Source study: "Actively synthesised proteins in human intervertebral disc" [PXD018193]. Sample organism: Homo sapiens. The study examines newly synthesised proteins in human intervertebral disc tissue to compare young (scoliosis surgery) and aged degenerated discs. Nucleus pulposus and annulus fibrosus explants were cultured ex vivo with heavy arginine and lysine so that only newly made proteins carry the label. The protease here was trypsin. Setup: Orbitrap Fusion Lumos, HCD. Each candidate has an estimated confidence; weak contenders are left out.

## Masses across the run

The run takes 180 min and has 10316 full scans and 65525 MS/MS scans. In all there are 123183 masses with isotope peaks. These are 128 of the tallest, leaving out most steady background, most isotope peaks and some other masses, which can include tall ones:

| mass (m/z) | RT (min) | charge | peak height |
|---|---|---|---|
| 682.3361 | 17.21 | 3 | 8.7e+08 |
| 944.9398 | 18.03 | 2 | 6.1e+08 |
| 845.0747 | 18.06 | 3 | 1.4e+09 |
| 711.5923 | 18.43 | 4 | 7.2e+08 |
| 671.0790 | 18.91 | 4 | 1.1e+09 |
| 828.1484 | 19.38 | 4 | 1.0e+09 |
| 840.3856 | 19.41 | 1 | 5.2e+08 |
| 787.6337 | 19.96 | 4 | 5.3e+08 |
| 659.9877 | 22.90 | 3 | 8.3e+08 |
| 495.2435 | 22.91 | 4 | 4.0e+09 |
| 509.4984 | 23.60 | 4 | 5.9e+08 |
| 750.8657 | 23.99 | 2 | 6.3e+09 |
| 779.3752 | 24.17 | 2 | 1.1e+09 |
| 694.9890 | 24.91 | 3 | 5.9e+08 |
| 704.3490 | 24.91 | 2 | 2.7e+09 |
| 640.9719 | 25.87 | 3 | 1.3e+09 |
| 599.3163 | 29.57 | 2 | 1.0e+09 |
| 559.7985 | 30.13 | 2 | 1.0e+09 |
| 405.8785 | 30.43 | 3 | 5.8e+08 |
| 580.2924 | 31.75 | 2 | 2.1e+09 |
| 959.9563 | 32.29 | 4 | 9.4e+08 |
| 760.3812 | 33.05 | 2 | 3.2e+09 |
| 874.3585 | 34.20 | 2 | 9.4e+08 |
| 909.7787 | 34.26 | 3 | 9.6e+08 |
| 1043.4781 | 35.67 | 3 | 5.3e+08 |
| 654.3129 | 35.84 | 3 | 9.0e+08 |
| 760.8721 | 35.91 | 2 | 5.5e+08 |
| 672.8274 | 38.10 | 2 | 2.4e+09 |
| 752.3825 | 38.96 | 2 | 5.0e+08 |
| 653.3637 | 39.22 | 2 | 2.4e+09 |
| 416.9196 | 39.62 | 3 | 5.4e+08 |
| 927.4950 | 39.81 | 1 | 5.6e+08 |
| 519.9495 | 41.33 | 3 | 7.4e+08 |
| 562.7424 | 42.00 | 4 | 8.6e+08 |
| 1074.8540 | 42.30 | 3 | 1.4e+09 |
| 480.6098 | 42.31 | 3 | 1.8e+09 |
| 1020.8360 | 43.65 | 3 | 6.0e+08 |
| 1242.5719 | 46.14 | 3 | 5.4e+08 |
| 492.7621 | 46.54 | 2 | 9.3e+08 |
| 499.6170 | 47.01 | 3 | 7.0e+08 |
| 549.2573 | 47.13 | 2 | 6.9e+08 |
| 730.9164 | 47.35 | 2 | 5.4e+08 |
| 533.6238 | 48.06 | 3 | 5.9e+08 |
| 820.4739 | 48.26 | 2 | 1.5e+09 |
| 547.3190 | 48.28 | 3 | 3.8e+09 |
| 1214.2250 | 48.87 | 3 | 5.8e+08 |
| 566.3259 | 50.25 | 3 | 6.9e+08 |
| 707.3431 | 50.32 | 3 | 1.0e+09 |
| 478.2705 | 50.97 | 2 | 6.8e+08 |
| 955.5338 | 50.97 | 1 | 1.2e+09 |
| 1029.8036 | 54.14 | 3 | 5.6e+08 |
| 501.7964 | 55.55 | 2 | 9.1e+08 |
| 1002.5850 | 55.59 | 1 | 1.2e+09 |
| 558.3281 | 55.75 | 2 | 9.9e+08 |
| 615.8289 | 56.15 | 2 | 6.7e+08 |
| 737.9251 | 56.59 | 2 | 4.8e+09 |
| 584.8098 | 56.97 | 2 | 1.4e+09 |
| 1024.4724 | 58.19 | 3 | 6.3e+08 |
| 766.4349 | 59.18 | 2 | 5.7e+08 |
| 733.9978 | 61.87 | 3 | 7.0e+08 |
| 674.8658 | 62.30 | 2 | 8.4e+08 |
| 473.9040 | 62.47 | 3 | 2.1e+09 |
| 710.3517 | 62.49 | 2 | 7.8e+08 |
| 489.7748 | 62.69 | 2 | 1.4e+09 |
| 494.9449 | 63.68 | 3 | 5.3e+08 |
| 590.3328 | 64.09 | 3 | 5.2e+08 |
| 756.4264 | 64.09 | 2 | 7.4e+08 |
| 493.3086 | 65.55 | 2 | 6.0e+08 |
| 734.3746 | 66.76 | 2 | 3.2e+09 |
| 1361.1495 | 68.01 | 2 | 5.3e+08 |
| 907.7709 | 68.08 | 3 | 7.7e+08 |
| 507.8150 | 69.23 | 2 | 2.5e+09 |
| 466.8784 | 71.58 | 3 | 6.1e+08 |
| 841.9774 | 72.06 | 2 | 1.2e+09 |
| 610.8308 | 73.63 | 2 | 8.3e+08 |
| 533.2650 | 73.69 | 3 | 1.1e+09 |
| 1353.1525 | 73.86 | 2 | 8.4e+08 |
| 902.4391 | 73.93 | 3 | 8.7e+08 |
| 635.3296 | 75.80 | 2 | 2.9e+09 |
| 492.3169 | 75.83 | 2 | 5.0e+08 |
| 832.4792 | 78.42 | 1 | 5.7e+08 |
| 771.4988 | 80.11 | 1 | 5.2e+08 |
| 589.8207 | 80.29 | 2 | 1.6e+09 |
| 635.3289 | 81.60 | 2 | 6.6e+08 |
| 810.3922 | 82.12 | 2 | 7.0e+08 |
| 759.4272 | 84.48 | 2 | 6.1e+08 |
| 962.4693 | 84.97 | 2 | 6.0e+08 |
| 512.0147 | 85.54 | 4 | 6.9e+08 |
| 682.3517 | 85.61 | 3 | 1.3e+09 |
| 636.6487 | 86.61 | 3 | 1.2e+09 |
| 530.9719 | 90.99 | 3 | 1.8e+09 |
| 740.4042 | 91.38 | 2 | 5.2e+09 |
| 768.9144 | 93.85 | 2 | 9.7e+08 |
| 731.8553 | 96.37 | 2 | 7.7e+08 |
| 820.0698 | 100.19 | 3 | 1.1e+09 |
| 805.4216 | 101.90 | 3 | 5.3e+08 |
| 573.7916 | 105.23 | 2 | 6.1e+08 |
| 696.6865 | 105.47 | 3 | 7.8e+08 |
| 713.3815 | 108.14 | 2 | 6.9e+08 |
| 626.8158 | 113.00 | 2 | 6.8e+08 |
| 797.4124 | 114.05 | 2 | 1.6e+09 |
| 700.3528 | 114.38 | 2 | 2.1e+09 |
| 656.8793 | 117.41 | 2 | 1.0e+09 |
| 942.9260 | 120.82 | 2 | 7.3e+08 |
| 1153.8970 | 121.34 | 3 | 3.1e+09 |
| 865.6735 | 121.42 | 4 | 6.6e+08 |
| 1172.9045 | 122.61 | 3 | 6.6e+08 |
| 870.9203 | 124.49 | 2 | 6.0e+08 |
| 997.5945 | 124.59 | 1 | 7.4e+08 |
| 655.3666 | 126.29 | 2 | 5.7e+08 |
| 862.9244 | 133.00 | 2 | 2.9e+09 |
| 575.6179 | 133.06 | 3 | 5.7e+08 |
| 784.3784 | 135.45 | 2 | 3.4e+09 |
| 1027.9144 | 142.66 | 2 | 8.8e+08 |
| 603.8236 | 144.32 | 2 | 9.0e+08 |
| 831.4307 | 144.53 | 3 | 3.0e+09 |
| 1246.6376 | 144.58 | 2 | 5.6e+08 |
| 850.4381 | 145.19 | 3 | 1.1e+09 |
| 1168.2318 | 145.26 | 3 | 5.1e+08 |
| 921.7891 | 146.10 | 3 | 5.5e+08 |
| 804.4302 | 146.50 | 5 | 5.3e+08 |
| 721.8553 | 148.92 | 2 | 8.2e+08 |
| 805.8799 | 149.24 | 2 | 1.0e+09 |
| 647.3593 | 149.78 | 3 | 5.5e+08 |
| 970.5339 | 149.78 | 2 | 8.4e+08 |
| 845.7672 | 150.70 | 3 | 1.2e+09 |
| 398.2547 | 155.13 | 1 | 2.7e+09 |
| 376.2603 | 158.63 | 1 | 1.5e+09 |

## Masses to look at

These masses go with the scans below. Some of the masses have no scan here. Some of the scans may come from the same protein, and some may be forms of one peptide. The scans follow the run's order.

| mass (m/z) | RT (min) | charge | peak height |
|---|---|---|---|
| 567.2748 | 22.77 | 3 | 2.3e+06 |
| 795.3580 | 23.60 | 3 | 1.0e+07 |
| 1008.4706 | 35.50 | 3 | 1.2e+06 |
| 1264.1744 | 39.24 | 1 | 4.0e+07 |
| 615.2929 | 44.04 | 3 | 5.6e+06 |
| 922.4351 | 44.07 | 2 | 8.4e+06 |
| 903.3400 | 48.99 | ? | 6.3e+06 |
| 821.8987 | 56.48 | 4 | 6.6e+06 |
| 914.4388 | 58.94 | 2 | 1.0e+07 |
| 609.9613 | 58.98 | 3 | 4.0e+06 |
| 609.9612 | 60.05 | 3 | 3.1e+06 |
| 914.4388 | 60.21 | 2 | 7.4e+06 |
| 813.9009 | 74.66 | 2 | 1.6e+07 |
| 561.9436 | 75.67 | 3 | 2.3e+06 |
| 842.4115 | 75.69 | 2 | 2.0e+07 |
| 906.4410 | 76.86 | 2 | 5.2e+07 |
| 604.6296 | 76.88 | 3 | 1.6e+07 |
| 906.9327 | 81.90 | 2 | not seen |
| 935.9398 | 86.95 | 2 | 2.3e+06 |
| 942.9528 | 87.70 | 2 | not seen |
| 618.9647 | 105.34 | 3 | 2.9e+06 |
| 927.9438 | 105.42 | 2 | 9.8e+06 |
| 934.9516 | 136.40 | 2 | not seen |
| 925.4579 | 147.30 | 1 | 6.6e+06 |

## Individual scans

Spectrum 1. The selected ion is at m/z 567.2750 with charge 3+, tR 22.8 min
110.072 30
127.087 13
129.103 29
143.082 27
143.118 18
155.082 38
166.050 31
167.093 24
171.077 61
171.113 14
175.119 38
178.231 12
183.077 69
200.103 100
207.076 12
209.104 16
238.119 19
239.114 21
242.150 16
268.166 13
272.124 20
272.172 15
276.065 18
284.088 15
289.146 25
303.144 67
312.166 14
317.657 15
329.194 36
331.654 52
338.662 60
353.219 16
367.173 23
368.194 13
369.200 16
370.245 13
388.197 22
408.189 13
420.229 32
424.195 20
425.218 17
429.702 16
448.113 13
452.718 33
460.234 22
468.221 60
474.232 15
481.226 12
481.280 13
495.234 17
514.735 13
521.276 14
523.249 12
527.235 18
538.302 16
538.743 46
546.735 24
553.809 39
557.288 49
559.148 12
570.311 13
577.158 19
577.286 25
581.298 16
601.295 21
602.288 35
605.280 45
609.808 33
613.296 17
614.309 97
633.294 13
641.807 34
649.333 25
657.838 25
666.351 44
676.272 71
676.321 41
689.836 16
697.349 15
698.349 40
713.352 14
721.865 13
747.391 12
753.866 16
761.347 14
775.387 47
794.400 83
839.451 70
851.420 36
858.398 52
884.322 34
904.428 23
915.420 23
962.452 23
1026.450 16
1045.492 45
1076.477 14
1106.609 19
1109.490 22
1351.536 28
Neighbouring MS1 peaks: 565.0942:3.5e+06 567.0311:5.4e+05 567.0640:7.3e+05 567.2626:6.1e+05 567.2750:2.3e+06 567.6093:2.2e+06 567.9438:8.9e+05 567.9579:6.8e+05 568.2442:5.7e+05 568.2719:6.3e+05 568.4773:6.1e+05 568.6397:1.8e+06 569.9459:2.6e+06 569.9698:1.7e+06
Matched peaks:
y6: 614.309
y8-CH4SO: 794.400
y8: 858.398
y5: 557.288
y1: 175.119
y3: 329.194
y9-CH4SO: 851.420
y9: 915.420
y4: 460.234
b3-H2O: 239.114
y8++: 429.702
y10-NH3: 1026.450
y7-CH4SO: 697.349
y2: 272.172
y3-NH3: 312.166
y7: 761.347
Top candidate: GAQLGVMQGPM[Oxidation]GPMGPR - 85%; else another sequence or form - 15%
Protein: Collagen alpha-1(II) chain (COL2A1, P02458)

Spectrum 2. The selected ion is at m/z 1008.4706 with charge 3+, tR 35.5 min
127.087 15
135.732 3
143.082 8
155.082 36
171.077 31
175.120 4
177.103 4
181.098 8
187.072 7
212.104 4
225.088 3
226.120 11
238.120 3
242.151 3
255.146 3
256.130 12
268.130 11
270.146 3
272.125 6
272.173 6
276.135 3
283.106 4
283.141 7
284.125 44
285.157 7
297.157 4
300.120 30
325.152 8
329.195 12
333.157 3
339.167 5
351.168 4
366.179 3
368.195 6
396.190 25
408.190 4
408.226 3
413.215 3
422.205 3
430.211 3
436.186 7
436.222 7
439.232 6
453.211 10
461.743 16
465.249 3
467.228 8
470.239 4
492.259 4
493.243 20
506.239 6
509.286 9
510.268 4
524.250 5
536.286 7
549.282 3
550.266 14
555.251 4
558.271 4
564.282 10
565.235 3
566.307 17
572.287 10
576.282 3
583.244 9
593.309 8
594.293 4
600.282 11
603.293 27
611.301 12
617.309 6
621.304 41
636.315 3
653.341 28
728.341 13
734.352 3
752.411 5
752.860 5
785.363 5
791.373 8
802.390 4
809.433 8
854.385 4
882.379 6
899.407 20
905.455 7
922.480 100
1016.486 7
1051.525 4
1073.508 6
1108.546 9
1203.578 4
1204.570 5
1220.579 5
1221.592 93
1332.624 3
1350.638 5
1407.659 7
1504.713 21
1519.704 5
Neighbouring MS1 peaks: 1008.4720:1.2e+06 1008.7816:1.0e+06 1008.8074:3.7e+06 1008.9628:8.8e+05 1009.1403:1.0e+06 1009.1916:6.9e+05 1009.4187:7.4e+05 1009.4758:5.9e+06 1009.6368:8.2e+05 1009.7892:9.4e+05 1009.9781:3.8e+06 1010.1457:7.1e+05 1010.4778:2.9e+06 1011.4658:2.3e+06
Matched peaks:
int(PGE): 284.125
b8: 621.304
b2: 155.082
b8-H2O: 603.293
int(P[Oxidation]GPAG): 396.190
b6: 493.243
a2: 127.087
b7: 550.266
y3: 329.195
int(GPA): 226.120
b3: 268.130
b4: 325.152
a8: 593.309
int(P[Oxidation]GPAGA): 467.228
int(PP[Oxidation]GPA): 436.222
int(GPQ): 283.141
y2: 272.173
int(P[Oxidation]GPA): 339.167
y13-NH3: 1220.579
b14: 1204.570
y1: 175.120
a4: 297.157
int(PQGFQ): 558.271
int(QGF): 333.157
y2-NH3: 255.146
a6: 465.249
int(PQGF): 430.211
b5: 422.205
Top candidate: GPP[Oxidation]GPAGAPGPQGFQGNPGEPGEPGVSGPMGPR - 30%; else GP[Oxidation]PGPAGAPGPQGFQGNPGEPGEPGVSGPMGPR - 5%; else another sequence or form - 65%
Protein: Collagen alpha-1(II) chain (COL2A1, P02458), if the peptide is right

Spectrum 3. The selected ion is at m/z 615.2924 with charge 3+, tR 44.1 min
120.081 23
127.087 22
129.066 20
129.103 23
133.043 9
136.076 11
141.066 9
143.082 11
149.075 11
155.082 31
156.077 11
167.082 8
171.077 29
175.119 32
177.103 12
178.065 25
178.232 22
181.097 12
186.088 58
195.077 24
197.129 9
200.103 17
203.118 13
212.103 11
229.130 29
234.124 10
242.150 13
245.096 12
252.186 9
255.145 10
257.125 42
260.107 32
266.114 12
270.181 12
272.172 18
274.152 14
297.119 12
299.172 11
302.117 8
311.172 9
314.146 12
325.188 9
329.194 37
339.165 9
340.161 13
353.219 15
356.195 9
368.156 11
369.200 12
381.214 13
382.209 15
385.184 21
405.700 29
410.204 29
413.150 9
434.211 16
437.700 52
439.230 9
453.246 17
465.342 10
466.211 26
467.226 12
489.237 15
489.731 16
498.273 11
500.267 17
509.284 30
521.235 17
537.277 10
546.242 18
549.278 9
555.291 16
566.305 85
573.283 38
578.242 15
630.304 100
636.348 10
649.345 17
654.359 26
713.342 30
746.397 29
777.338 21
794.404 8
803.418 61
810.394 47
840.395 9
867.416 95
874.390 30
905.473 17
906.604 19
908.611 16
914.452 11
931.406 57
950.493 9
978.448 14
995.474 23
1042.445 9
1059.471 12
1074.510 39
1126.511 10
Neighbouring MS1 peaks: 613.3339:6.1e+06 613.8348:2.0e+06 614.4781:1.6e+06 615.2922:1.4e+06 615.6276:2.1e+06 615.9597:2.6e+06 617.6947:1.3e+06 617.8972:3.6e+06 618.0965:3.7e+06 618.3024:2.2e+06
Compared with scan 1, this peptide measures about 144.05 Da heavier. Shared peaks include that scan's y1, y2 and y3. Shifted by that mass: scan 1's y9 to 1059.471 (y10 here).
Matched peaks:
y6: 630.304
y9-CH4SO: 867.416
y6-CH4SO: 566.305
b3: 186.088
y9: 931.406
y8++: 437.700
y8-CH4SO: 810.394
b4: 257.125
y5: 573.283
y3: 329.194
y1: 175.119
y7-CH4SO: 713.342
y5-CH4SO: 509.284
y8: 874.390
a4: 229.130
y8-CH4SO++: 405.700
y9++: 466.211
b8: 654.359
y10-CH4SO: 995.474
b5: 385.184
y7: 777.338
b2: 129.066
y2: 272.172
y9-CH4SO++: 434.211
b7: 555.291
y10: 1059.471
int(LGV): 270.181
int(GGAQ): 314.146
b6: 498.273
b5-NH3: 368.156
int(QLG): 299.172
y2-NH3: 255.145
b7-H2O: 537.277
y11-CH4SO: 1126.511
b8-H2O: 636.348
y10-NH3: 1042.445
int(GPM[Oxidation]): 302.117
Top candidate: AGGAQLGVMQGPM[Oxidation]GPM[Oxidation]GPR - 99%
Protein: Collagen alpha-1(II) chain (COL2A1, P02458)

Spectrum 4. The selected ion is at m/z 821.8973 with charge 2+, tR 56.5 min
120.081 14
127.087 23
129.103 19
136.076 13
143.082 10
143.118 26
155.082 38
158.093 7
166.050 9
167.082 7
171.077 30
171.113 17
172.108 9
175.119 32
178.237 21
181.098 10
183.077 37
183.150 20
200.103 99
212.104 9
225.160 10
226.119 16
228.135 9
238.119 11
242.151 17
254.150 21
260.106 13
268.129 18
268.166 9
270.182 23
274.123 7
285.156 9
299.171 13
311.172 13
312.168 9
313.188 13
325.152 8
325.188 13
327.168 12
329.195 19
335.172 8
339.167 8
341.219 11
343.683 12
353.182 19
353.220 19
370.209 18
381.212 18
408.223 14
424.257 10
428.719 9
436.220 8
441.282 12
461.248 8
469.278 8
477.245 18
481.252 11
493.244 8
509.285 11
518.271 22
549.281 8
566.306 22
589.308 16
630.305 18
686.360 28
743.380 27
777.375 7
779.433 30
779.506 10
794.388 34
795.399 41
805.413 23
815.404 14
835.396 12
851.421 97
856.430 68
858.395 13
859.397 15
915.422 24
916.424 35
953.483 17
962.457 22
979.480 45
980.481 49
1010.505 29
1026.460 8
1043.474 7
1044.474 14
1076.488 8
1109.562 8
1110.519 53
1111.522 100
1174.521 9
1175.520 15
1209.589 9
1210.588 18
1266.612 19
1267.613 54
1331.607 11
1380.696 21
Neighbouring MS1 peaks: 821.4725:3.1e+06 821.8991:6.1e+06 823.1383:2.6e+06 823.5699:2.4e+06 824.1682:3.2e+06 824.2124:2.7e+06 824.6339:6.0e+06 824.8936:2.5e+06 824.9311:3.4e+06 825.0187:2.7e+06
Compared with scan 1, this peptide measures about 57.02 Da lighter. Recurring here: that scan's y1, y3, y8 and y9.
Matched peaks:
b2: 200.103
y9-CH4SO: 851.421
y11-CH4SO: 1110.519
y10-CH4SO iso1: 980.481
y10-CH4SO: 979.480
b2-NH3: 183.077
y1: 175.119
y9: 915.422
y6-CH4SO: 566.306
b4-NH3: 353.182
y3: 329.195
y13-CH4SO: 1266.612
b4: 370.209
y6: 630.305
y8: 858.395
b3: 313.188
a5: 441.282
y5-CH4SO: 509.285
y12-CH4SO: 1209.589
a2: 172.108
y3-NH3: 312.168
y11: 1174.521
b5: 469.278
y10-NH3: 1026.460
y1-NH3: 158.093
y10: 1043.474
Top candidate: AQLGVMQGPMGPM[Oxidation]GPR - 55%; else AQLGVMQGPMGP[Oxidation]MGPR - 40%
Protein: Collagen alpha-1(II) chain (COL2A1, P02458)

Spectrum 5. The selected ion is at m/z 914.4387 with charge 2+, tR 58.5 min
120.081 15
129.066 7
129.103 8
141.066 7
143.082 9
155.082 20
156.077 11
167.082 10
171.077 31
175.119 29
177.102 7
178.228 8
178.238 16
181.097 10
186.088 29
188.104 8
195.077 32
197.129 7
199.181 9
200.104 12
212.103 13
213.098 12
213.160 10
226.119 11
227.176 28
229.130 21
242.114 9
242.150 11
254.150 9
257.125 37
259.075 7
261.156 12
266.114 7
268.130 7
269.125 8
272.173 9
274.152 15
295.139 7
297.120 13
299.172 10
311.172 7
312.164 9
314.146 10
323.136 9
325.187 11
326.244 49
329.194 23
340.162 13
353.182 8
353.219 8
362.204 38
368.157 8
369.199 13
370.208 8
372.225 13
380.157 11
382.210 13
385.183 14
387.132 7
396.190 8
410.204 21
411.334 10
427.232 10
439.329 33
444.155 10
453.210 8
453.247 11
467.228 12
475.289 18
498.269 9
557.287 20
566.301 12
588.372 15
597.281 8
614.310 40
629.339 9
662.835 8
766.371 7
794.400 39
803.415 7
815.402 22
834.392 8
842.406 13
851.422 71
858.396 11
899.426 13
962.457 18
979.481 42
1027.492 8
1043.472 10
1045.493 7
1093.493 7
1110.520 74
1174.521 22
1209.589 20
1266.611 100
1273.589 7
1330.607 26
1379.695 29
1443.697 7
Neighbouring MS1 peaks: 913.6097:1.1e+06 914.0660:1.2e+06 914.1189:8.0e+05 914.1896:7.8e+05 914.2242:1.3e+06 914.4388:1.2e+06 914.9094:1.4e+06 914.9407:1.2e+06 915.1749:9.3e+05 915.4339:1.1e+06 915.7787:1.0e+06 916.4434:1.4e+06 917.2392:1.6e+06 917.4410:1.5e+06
Compared with scan 3, this peptide measures about 15.99 Da lighter. Recurring here: scan 3's b2, b3, b4, b5, b6, y1, y2 and y3. Moved by the same mass: scan 3's y5 to 557.287, y6 to 614.310.
Matched peaks:
y13-CH4SO: 1266.611
y11-CH4SO: 1110.520
y6: 614.310
b4: 257.125
y14-CH4SO: 1379.695
y1: 175.119
b3: 186.088
y13: 1330.607
y3: 329.194
y11: 1174.521
a4: 229.130
y5: 557.287
y12-CH4SO: 1209.589
b5: 385.183
y9: 899.426
y8: 842.406
int(GGAQ): 314.146
int(QLG): 299.172
y2: 272.173
b6: 498.269
y3-NH3: 312.164
y6-NH3: 597.281
b5-NH3: 368.157
int(GAQL): 370.208
y10: 1027.492
y14: 1443.697
b2: 129.066
y12: 1273.589
Top candidate: AGGAQLGVM[Oxidation]QGPMGPMGPR - 99%
Protein: Collagen alpha-1(II) chain (COL2A1, P02458)

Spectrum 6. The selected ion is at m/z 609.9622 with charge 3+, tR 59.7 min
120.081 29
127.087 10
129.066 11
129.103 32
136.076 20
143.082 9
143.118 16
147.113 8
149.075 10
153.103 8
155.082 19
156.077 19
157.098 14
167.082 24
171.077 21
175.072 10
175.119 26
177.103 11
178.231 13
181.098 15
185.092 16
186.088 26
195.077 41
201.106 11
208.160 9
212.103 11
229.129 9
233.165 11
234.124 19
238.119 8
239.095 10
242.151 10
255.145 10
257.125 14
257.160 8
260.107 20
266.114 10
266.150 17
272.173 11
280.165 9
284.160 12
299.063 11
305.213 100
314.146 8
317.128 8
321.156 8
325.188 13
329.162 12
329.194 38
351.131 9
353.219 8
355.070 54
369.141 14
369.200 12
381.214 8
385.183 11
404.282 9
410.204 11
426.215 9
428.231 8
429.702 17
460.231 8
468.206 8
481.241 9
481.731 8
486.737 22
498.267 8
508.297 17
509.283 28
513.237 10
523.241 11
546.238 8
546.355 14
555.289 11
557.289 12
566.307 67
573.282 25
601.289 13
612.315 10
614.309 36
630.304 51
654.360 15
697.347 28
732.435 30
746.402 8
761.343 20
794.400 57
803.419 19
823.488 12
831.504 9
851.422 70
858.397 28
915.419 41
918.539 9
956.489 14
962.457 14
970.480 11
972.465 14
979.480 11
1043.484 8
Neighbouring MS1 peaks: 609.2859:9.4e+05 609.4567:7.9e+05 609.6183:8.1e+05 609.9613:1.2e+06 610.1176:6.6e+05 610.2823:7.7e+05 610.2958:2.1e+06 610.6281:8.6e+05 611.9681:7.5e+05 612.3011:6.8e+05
Same neutral mass as scan 5, at another charge. A modification may sit on another residue here, which would move the fragments between the two sites. Shared peaks include that scan's b4, b5, b6, y1, y2, y3, y5 and y6.
Matched peaks:
y9-CH4SO: 851.422
y8-CH4SO: 794.400
y9: 915.419
y3: 329.194
y6: 614.309
y7-CH4SO: 697.347
y8: 858.397
y1: 175.119
b3: 186.088
y7: 761.343
y8++: 429.702
b8: 654.360
b4: 257.125
y5: 557.289
b2: 129.066
b7: 555.289
y10-CH4SO: 979.480
b11: 970.480
b5: 385.183
y2: 272.173
y2-NH3: 255.145
a4: 229.129
b6-NH3: 481.241
y4: 460.231
int(GGAQ): 314.146
b6: 498.267
int(MQG): 317.128
y10: 1043.484
Top candidate: AGGAQLGVMQGPM[Oxidation]GPMGPR - 85%; else AGGAQLGVMQGPMGPM[Oxidation]GPR - 15%
Protein: Collagen alpha-1(II) chain (COL2A1, P02458)

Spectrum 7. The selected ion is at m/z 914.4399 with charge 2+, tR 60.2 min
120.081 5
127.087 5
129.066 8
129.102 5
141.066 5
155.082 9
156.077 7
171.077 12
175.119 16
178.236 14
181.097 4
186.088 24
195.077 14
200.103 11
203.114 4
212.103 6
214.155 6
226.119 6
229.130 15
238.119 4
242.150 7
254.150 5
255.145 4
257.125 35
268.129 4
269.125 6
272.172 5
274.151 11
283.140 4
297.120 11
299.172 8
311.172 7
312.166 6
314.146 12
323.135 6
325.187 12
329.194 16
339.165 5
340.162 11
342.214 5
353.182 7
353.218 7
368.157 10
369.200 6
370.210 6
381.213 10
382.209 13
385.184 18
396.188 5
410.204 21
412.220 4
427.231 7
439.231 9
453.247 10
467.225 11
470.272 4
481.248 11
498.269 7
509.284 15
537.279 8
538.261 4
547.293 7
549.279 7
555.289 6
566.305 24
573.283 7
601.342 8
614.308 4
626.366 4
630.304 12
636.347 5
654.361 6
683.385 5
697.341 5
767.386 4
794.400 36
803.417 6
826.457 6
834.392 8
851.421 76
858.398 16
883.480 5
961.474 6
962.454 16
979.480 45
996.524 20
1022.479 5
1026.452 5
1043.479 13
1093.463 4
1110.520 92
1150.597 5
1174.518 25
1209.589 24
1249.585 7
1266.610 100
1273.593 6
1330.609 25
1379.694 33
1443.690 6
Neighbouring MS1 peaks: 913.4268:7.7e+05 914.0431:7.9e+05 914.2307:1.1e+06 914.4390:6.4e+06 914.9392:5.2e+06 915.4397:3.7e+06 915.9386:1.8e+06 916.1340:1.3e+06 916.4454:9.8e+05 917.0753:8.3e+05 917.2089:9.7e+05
Same neutral mass as scan 6, at another charge. A modification may sit on another residue here, which would move the fragments between the two sites. Recurring here: scan 6's b6, b7, b8, y1, y2, y3, y8 and y10.
Matched peaks:
y13-CH4SO: 1266.610
y11-CH4SO: 1110.520
y9-CH4SO: 851.421
y10-CH4SO: 979.480
y8-CH4SO: 794.400
b4: 257.125
y14-CH4SO: 1379.694
y11: 1174.518
y13: 1330.609
y12-CH4SO: 1209.589
b3: 186.088
y6-CH4SO: 566.305
b5: 385.184
y8: 858.398
y1: 175.119
y3: 329.194
a4: 229.130
y5-CH4SO: 509.284
y10: 1043.479
y6: 630.304
int(GGAQ): 314.146
b5-NH3: 368.157
b2: 129.066
b7-H2O: 537.279
int(QLG): 299.172
y5: 573.283
b6: 498.269
y14: 1443.690
b8: 654.361
y3-NH3: 312.166
int(GAQL): 370.210
b7: 555.289
y12: 1273.593
y2: 272.172
b8-H2O: 636.347
y7-CH4SO: 697.341
y10-NH3: 1026.452
a8: 626.366
y2-NH3: 255.145
b7-NH3: 538.261
a6: 470.272
int(QGP): 283.140
b9-H2O: 767.386
Top candidate: AGGAQLGVMQGPMGPM[Oxidation]GPR - 80%; else AGGAQLGVMQGPM[Oxidation]GPMGPR - 15%
Protein: Collagen alpha-1(II) chain (COL2A1, P02458)

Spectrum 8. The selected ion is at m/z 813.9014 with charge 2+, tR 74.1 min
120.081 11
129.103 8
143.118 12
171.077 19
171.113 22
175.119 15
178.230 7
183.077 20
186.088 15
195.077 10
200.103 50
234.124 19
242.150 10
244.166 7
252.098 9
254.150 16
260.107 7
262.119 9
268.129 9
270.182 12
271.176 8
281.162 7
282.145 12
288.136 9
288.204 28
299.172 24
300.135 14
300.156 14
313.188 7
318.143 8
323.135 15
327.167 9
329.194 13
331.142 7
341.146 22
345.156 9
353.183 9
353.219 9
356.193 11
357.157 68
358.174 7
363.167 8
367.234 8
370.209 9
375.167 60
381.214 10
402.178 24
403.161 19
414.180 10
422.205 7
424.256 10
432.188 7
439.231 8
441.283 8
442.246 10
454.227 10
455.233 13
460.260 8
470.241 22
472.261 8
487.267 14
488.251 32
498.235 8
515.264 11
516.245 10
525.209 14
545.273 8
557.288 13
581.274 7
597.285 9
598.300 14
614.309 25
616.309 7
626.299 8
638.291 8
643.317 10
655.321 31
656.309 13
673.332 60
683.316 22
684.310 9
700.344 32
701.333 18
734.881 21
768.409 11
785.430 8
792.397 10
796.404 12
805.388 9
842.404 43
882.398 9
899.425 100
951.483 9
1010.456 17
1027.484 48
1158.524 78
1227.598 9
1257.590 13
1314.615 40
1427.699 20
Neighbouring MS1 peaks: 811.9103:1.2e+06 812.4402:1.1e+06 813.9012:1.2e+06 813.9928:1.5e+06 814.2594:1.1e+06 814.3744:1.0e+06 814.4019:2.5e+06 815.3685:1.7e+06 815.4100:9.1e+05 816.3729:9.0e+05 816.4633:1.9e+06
Against scan 1, this peptide measures about 73.01 Da lighter. Recurring here: scan 1's y1, y3, y5 and y6. Shifted by that mass: that scan's y9 to 842.404 (y8 here).
Matched peaks:
y9: 899.425
y11: 1158.524
b2: 200.103
y10: 1027.484
y8: 842.404
y13: 1314.615
y6: 614.309
int(QLG): 299.172
b2-NH3: 183.077
y14: 1427.699
y10-NH3: 1010.456
y1: 175.119
y3: 329.194
y5: 557.288
y12: 1257.590
int(LGV): 270.182
int(MQGP): 414.180
b4-NH3: 353.183
y9-NH3: 882.398
parent-NH3++: 805.388
b4: 370.209
int(GVM): 288.136
y6-NH3: 597.285
b3: 313.188
Top candidate: AQLGVMQGPMGPMGPR - 99%
Protein: Collagen alpha-1(II) chain (COL2A1, P02458)

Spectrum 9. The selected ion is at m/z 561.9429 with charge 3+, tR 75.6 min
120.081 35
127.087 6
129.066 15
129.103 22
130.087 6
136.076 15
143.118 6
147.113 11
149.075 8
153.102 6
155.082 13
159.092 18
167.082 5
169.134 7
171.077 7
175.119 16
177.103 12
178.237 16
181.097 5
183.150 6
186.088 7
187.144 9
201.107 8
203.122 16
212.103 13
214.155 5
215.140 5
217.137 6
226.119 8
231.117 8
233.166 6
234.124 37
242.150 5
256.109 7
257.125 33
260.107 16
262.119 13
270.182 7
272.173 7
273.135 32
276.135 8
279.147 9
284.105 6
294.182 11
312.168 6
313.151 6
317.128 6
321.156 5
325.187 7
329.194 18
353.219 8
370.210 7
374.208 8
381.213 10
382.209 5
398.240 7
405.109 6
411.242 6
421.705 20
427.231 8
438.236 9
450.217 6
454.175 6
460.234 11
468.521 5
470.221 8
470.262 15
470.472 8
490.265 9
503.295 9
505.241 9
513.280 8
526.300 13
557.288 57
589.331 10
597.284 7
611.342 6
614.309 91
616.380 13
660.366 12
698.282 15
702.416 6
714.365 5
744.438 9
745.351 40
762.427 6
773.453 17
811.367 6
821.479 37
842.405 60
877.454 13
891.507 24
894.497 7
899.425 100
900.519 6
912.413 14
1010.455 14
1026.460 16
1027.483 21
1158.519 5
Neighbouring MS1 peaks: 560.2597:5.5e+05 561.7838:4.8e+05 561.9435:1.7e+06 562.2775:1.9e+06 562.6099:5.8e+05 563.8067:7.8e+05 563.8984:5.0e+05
Compared with scan 1, this peptide measures about 16.00 Da lighter. The peaks in common include that scan's y1, y2, y3, y4, y5 and y6. Shifted by that mass, divided by the ion's charge: that scan's y7 to 745.351, y8++ to 421.705, y9 to 899.425.
Matched peaks:
y9: 899.425
y6: 614.309
y5: 557.288
y7: 745.351
b3: 257.125
y10: 1027.483
y8++: 421.705
y3: 329.194
int(VM-CO): 203.122
y1: 175.119
int(MQ): 260.107
b2: 129.066
y10-NH3: 1010.455
int(GP): 155.082
b6: 526.300
y4: 460.234
y5++: 279.147
b5: 427.231
int(VM): 231.117
int(QLGV): 398.240
y2: 272.173
int(QG): 186.088
y6-NH3: 597.284
b4: 370.210
int(LGV): 270.182
y9++: 450.217
int(MQG): 317.128
y3-NH3: 312.168
int(GP-CO): 127.087
int(QL-CO): 214.155
y11: 1158.519
int(QL): 242.150
Top candidate: GAQLGVMQGPMGPMGPR - 99%
Protein: Collagen alpha-1(II) chain (COL2A1, P02458)

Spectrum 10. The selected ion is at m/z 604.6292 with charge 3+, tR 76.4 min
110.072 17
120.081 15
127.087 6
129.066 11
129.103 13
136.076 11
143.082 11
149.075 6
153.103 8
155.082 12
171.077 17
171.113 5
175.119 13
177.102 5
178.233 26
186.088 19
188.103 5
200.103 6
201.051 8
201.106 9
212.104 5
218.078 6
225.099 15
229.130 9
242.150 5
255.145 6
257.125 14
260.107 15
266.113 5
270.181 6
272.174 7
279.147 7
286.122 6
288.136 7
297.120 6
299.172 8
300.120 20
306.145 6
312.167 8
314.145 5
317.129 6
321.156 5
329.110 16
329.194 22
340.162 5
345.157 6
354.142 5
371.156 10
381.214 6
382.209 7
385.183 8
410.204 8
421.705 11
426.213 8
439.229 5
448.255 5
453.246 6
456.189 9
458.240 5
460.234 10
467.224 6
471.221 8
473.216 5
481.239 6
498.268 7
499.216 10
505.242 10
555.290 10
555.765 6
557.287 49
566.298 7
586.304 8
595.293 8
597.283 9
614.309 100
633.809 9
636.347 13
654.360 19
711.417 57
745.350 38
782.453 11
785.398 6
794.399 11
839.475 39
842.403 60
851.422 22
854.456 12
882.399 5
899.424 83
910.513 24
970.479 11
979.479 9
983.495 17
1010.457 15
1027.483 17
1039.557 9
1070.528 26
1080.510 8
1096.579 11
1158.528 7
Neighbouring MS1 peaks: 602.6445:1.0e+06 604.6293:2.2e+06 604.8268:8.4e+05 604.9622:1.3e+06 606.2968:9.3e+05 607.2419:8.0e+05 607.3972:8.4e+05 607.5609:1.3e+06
Relative to scan 5, the neutral mass is about 16.00 Da lighter. Recurring here: scan 5's y1, y2, y3, y5, y6, y8, y9 and y10. Shifted by that mass: that scan's y11 to 1158.528.
Matched peaks:
y6: 614.309
y9: 899.424
y8: 842.403
y5: 557.287
y7: 745.350
y3: 329.194
b3: 186.088
b8: 654.360
y10: 1027.483
y10-NH3: 1010.457
int(MQ): 260.107
b4: 257.125
y1: 175.119
b8-H2O: 636.347
int(GP): 155.082
y8++: 421.705
b2: 129.066
b11: 970.479
b7: 555.290
y4: 460.234
a4: 229.130
y6-NH3: 597.283
b5: 385.183
y3-NH3: 312.167
int(QLG): 299.172
b6: 498.268
y11: 1158.528
y5++: 279.147
int(GVM): 288.136
y2: 272.174
int(GP-CO): 127.087
y2-NH3: 255.145
int(MQG): 317.129
int(GPM): 286.122
b6-NH3: 481.239
int(AQ): 200.103
int(LGV): 270.181
b9: 785.398
int(GGAQ): 314.145
int(QL): 242.150
y9-NH3: 882.399
int(LG): 171.113
Top candidate: AGGAQLGVMQGPMGPMGPR - 99%
Protein: Collagen alpha-1(II) chain (COL2A1, P02458)

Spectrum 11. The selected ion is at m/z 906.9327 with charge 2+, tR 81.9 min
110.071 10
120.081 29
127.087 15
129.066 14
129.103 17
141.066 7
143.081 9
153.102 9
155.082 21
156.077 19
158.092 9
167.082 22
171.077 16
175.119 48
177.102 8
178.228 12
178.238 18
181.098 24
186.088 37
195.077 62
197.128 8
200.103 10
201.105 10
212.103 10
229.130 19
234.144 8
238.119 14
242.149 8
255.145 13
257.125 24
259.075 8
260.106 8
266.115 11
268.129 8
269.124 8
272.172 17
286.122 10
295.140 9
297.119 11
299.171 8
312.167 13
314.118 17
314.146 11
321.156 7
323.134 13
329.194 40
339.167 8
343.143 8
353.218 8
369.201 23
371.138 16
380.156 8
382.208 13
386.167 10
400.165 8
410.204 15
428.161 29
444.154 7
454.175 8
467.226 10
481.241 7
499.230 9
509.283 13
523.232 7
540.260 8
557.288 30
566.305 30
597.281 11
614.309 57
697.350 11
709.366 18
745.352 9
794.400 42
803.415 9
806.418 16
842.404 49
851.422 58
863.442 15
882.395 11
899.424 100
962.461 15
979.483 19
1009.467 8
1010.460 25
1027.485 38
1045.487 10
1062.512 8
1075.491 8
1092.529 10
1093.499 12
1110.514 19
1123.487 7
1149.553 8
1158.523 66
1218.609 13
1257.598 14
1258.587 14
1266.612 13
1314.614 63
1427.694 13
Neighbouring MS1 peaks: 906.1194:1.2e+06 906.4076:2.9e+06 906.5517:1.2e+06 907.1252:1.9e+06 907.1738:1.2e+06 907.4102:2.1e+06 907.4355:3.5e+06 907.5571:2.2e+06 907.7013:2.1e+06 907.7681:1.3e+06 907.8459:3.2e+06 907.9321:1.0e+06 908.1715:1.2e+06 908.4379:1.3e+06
Relative to scan 10, this peptide measures about 0.99 Da heavier. Shared peaks include scan 10's y3, y5, y6, y7, y8, y9, y10 and y11. Moved by the same mass: scan 10's b5 to 386.167.
Matched peaks:
y9: 899.424
y11: 1158.523
y13: 1314.614
y6: 614.309
y8: 842.404
y1: 175.119
y3: 329.194
y10: 1027.485
b3: 186.088
y5: 557.288
y10-NH3: 1010.460
b4: 257.125
int(GP): 155.082
a4: 229.130
y2: 272.172
int(GP-CO): 127.087
b2: 129.066
y12: 1257.598
y3-NH3: 312.167
y2-NH3: 255.145
y14: 1427.694
y9-NH3: 882.395
y6-NH3: 597.281
b5: 386.167
int(GPM): 286.122
a3: 158.092
y7: 745.352
int(MQ): 260.106
int(GPMG): 343.143
y5-NH3: 540.260
b6-H2O: 481.241
Top candidate: AGGAQ[Deamidated]LGVMQGPMGPMGPR - 99%
Protein: Collagen alpha-1(II) chain (COL2A1, P02458)

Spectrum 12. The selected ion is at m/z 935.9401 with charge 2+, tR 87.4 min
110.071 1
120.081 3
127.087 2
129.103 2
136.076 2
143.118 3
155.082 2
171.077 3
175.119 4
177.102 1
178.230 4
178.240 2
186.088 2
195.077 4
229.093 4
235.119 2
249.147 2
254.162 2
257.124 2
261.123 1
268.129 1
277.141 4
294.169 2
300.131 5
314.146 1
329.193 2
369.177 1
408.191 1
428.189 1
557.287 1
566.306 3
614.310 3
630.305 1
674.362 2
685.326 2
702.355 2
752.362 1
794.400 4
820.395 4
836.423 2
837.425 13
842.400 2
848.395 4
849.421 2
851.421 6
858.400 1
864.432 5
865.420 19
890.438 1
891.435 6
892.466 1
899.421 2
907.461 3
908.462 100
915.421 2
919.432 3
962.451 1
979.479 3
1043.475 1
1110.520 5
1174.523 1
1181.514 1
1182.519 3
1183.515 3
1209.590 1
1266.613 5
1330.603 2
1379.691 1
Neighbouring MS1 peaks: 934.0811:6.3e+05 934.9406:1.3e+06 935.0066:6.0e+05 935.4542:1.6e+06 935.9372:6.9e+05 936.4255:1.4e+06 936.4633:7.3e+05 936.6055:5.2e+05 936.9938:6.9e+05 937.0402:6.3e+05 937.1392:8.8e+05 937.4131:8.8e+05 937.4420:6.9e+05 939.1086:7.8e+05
Matched peaks:
y9-CH4SO: 851.421
y13-CH4SO: 1266.613
b4: 300.131
y11-CH4SO: 1110.520
b3: 229.093
y1: 175.119
y8-CH4SO: 794.400
y6: 614.310
y10-CH4SO: 979.479
y9: 915.421
y3: 329.193
y2-H2O: 254.162
y13: 1330.603
b5: 428.189
y12-CH4SO: 1209.590
y14-CH4SO: 1379.691
y11: 1174.523
y5: 557.287
y8: 858.400
y10: 1043.475
Top candidate: [Carbamyl]-AGGAQLGVMQGPM[Oxidation]GPMGPR - 25%; else [Carbamyl]-AGGAQLGVMQGP[Oxidation]MGPMGPR - 10%; else another sequence or form - 65%
Protein: Collagen alpha-1(II) chain (COL2A1, P02458), if the peptide is right

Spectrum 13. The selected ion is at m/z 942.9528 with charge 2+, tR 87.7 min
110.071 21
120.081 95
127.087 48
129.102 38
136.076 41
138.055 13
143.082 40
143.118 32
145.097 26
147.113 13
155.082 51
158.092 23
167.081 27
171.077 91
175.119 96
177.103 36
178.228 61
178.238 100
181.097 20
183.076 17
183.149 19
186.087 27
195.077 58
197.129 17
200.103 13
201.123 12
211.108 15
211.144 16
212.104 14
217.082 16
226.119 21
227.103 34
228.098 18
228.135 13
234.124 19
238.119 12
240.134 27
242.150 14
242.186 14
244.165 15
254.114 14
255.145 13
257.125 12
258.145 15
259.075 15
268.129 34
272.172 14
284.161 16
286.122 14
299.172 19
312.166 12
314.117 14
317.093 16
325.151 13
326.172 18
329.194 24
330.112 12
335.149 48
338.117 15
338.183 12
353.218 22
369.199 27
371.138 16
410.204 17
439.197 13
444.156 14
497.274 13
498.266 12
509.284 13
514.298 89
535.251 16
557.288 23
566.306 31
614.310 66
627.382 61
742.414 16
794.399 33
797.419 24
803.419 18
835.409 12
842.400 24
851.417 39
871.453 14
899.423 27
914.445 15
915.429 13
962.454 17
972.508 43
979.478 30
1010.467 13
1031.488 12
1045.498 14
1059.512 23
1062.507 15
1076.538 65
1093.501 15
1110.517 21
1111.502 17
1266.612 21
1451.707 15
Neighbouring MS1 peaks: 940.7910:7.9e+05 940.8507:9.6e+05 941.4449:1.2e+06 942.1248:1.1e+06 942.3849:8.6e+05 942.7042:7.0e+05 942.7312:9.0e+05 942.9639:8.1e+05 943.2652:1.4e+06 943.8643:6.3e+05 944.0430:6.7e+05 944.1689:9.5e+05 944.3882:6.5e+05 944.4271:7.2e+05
Matched peaks:
y1: 175.119
y6: 614.310
b2: 186.087
y9: 899.423
y3: 329.194
y8: 842.400
a2: 158.092
y5: 557.288
y13-CH4SO: 1266.612
y11-CH4SO: 1110.517
y2: 272.172
y2-NH3: 255.145
y3-NH3: 312.166
Top candidate: [Carbamidomethyl]-AGGAQLGVM[Oxidation]QGPMGPMGPR - 25%; else another sequence or form - 75%
Protein: Collagen alpha-1(II) chain (COL2A1, P02458), if the peptide is right

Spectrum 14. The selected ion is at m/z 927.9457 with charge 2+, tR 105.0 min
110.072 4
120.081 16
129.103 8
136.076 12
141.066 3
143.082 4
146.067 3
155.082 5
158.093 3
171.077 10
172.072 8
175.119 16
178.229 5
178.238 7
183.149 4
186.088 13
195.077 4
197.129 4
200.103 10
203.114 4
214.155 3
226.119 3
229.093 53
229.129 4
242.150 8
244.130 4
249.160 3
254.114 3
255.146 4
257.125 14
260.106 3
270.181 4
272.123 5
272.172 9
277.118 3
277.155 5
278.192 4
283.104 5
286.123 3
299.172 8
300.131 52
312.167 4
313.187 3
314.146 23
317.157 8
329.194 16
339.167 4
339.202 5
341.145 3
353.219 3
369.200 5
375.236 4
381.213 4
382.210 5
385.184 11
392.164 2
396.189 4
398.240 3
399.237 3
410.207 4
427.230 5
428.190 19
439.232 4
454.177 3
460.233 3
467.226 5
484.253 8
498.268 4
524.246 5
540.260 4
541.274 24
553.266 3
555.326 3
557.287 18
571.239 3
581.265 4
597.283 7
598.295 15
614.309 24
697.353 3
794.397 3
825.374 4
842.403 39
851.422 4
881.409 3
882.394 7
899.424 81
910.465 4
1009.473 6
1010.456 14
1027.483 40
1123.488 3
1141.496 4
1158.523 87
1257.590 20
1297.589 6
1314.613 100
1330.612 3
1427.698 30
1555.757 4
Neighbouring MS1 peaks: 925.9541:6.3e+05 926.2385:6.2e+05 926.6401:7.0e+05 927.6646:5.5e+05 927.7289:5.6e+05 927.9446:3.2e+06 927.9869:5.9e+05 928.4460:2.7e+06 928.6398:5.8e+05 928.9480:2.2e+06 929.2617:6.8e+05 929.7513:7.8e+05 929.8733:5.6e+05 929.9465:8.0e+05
Compared with scan 10, this peptide measures about 43.01 Da heavier. Recurring here: that scan's y3, y4, y5, y6, y8, y9, y10 and y11. Moved by the same mass: that scan's b2 to 172.072, b3 to 229.093, b4 to 300.131, b5 to 428.190, b6 to 541.274.
Matched peaks:
y13: 1314.613
y11: 1158.523
y9: 899.424
b3: 229.093
b4: 300.131
y10: 1027.483
y8: 842.403
y14: 1427.698
y6: 614.309
b6: 541.274
int(GGAQ): 314.146
y12: 1257.590
b5: 428.190
y5: 557.287
y1: 175.119
y3: 329.194
b7: 598.295
y10-NH3: 1010.456
int(GAQ): 257.125
int(QG): 186.088
int(AQ): 200.103
y2: 272.172
int(QL): 242.150
int(QLG): 299.172
b2: 172.072
y9-NH3: 882.394
y6-NH3: 597.283
y13-NH3: 1297.589
b6-NH3: 524.246
int(GP): 155.082
y15: 1555.757
y11-NH3: 1141.496
y3-NH3: 312.167
y5-NH3: 540.260
y2-NH3: 255.146
b7-NH3: 581.265
y8-NH3: 825.374
int(LGV): 270.181
int(QL-CO): 214.155
int(MQ): 260.106
int(PMGPMG): 571.239
y1-NH3: 158.093
int(GPM): 286.123
y4: 460.233
int(AQL): 313.187
int(QLGV): 398.240
Top candidate: [Carbamyl]-AGGAQLGVMQGPMGPMGPR - 90%
Protein: Collagen alpha-1(II) chain (COL2A1, P02458)

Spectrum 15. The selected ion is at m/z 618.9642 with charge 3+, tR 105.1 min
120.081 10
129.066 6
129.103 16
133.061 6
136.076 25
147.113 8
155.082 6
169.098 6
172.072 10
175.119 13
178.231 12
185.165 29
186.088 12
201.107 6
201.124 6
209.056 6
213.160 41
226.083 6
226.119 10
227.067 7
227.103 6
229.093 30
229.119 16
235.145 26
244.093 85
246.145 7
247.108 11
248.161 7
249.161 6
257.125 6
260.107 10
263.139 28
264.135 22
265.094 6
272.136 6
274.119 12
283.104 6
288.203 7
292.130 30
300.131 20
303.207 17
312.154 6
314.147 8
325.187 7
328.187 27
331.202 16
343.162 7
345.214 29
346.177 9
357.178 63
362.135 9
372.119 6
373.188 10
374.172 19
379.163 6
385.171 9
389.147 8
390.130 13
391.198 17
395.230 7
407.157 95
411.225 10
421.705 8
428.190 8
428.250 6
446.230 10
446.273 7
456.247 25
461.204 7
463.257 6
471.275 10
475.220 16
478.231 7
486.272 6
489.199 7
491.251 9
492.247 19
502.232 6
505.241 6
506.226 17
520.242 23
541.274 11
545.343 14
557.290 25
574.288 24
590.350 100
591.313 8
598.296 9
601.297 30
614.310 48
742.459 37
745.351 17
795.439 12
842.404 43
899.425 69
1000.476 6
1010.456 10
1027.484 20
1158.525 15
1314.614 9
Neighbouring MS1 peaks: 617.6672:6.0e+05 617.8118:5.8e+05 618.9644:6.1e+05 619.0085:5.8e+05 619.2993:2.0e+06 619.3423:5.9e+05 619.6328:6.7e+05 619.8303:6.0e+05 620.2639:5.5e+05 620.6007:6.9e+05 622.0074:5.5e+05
The same neutral mass as scan 14, at another charge and at about the same time. The peaks in common include scan 14's y1, y5, y6, y8, y9, y10, y11 and y13.
Matched peaks:
y9: 899.425
y6: 614.310
y8: 842.404
b3: 229.093
y5: 557.290
y10: 1027.484
b4: 300.131
y7: 745.351
y11: 1158.525
y1: 175.119
int(GGA): 186.088
b6: 541.274
b2: 172.072
y10-NH3: 1010.456
y13: 1314.614
b7: 598.296
y8++: 421.705
int(GGAQ): 314.147
b5: 428.190
int(GAQ): 257.125
a4: 272.136
Top candidate: [Carbamyl]-AGGAQLGVMQGPMGPMGPR - 80%; else another sequence or form - 20%
Protein: Collagen alpha-1(II) chain (COL2A1, P02458), if the peptide is right

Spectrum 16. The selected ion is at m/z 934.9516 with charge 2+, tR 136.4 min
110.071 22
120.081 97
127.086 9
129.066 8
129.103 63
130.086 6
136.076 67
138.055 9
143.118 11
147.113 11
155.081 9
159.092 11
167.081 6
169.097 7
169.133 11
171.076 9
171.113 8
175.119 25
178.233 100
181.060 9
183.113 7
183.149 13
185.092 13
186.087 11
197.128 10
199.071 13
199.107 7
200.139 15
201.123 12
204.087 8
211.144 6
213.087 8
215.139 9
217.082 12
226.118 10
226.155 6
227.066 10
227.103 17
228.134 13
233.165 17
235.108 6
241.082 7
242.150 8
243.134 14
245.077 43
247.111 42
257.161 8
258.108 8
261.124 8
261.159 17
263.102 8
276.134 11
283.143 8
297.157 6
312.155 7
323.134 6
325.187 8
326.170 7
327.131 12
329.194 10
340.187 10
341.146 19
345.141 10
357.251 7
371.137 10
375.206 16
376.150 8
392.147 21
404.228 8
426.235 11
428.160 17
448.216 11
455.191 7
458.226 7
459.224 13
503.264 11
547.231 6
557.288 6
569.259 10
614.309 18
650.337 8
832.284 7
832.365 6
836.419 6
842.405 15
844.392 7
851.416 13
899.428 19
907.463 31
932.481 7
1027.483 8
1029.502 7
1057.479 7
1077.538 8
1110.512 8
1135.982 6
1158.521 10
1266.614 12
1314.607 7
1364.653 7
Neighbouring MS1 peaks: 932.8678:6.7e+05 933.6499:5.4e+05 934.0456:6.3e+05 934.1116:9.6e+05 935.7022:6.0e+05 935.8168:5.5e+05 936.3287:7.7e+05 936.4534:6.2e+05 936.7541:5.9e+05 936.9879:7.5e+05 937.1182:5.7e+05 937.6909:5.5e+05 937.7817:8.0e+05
Matched peaks:
y1: 175.119
y9: 899.428
y6: 614.309
b2: 186.087
y3: 329.194
y11: 1158.521
b1: 129.066
y13: 1314.607
y5: 557.288
Top candidate: [Carbamidomethyl]-AGGAQLGVMQGPMGPMGPR - 35%; else another sequence or form - 65%
Protein: Collagen alpha-1(II) chain (COL2A1, P02458), if the peptide is right

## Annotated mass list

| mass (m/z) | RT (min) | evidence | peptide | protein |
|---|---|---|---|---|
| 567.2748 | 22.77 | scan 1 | GAQLGVMQGPM[Oxidation]GPMGPR | COL2A1 |
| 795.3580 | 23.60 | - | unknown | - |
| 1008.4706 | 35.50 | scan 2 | GPP[Oxidation]GPAGAPGPQGFQGNPGEPGEPGVSGPMGPR (only a guess) | COL2A1, if the peptide is right |
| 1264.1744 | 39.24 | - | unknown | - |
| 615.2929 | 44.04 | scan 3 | AGGAQLGVMQGPM[Oxidation]GPM[Oxidation]GPR | COL2A1 |
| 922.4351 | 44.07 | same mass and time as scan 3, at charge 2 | AGGAQLGVMQGPM[Oxidation]GPM[Oxidation]GPR | COL2A1 |
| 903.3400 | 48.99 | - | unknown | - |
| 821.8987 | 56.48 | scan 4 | AQLGVMQGPMGPM[Oxidation]GPR (site uncertain) | COL2A1 |
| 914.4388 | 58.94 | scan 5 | AGGAQLGVM[Oxidation]QGPMGPMGPR | COL2A1 |
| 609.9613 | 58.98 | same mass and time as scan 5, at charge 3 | AGGAQLGVM[Oxidation]QGPMGPMGPR | COL2A1 |
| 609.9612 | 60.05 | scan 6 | AGGAQLGVMQGPM[Oxidation]GPMGPR (site uncertain) | COL2A1 |
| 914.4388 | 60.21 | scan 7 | AGGAQLGVMQGPMGPM[Oxidation]GPR (site uncertain) | COL2A1 |
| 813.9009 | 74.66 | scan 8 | AQLGVMQGPMGPMGPR | COL2A1 |
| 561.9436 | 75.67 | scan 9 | GAQLGVMQGPMGPMGPR | COL2A1 |
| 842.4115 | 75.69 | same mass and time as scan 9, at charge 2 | GAQLGVMQGPMGPMGPR | COL2A1 |
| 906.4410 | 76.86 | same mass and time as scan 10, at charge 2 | AGGAQLGVMQGPMGPMGPR | COL2A1 |
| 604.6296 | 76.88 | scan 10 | AGGAQLGVMQGPMGPMGPR | COL2A1 |
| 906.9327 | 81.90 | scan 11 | AGGAQ[Deamidated]LGVMQGPMGPMGPR | COL2A1 |
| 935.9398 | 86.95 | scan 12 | [Carbamyl]-AGGAQLGVMQGPM[Oxidation]GPMGPR (only a guess) | COL2A1, if the peptide is right |
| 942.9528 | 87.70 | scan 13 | [Carbamidomethyl]-AGGAQLGVM[Oxidation]QGPMGPMGPR (only a guess) | COL2A1, if the peptide is right |
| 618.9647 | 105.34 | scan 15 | [Carbamyl]-AGGAQLGVMQGPMGPMGPR (uncertain) | COL2A1, if the peptide is right |
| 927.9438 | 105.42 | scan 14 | [Carbamyl]-AGGAQLGVMQGPMGPMGPR | COL2A1 |
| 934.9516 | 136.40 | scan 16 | [Carbamidomethyl]-AGGAQLGVMQGPMGPMGPR (only a guess) | COL2A1, if the peptide is right |
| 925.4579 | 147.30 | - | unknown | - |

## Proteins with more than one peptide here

- Scans 1, 3, 4, 5, 6, 7, 8, 9, 10, 11 and 14: 3 peptides of Collagen alpha-1(II) chain (COL2A1, P02458). These scans cover residues 191-209 of its 1487 residues. Scans 2, 12, 13, 15 and 16 may belong here too.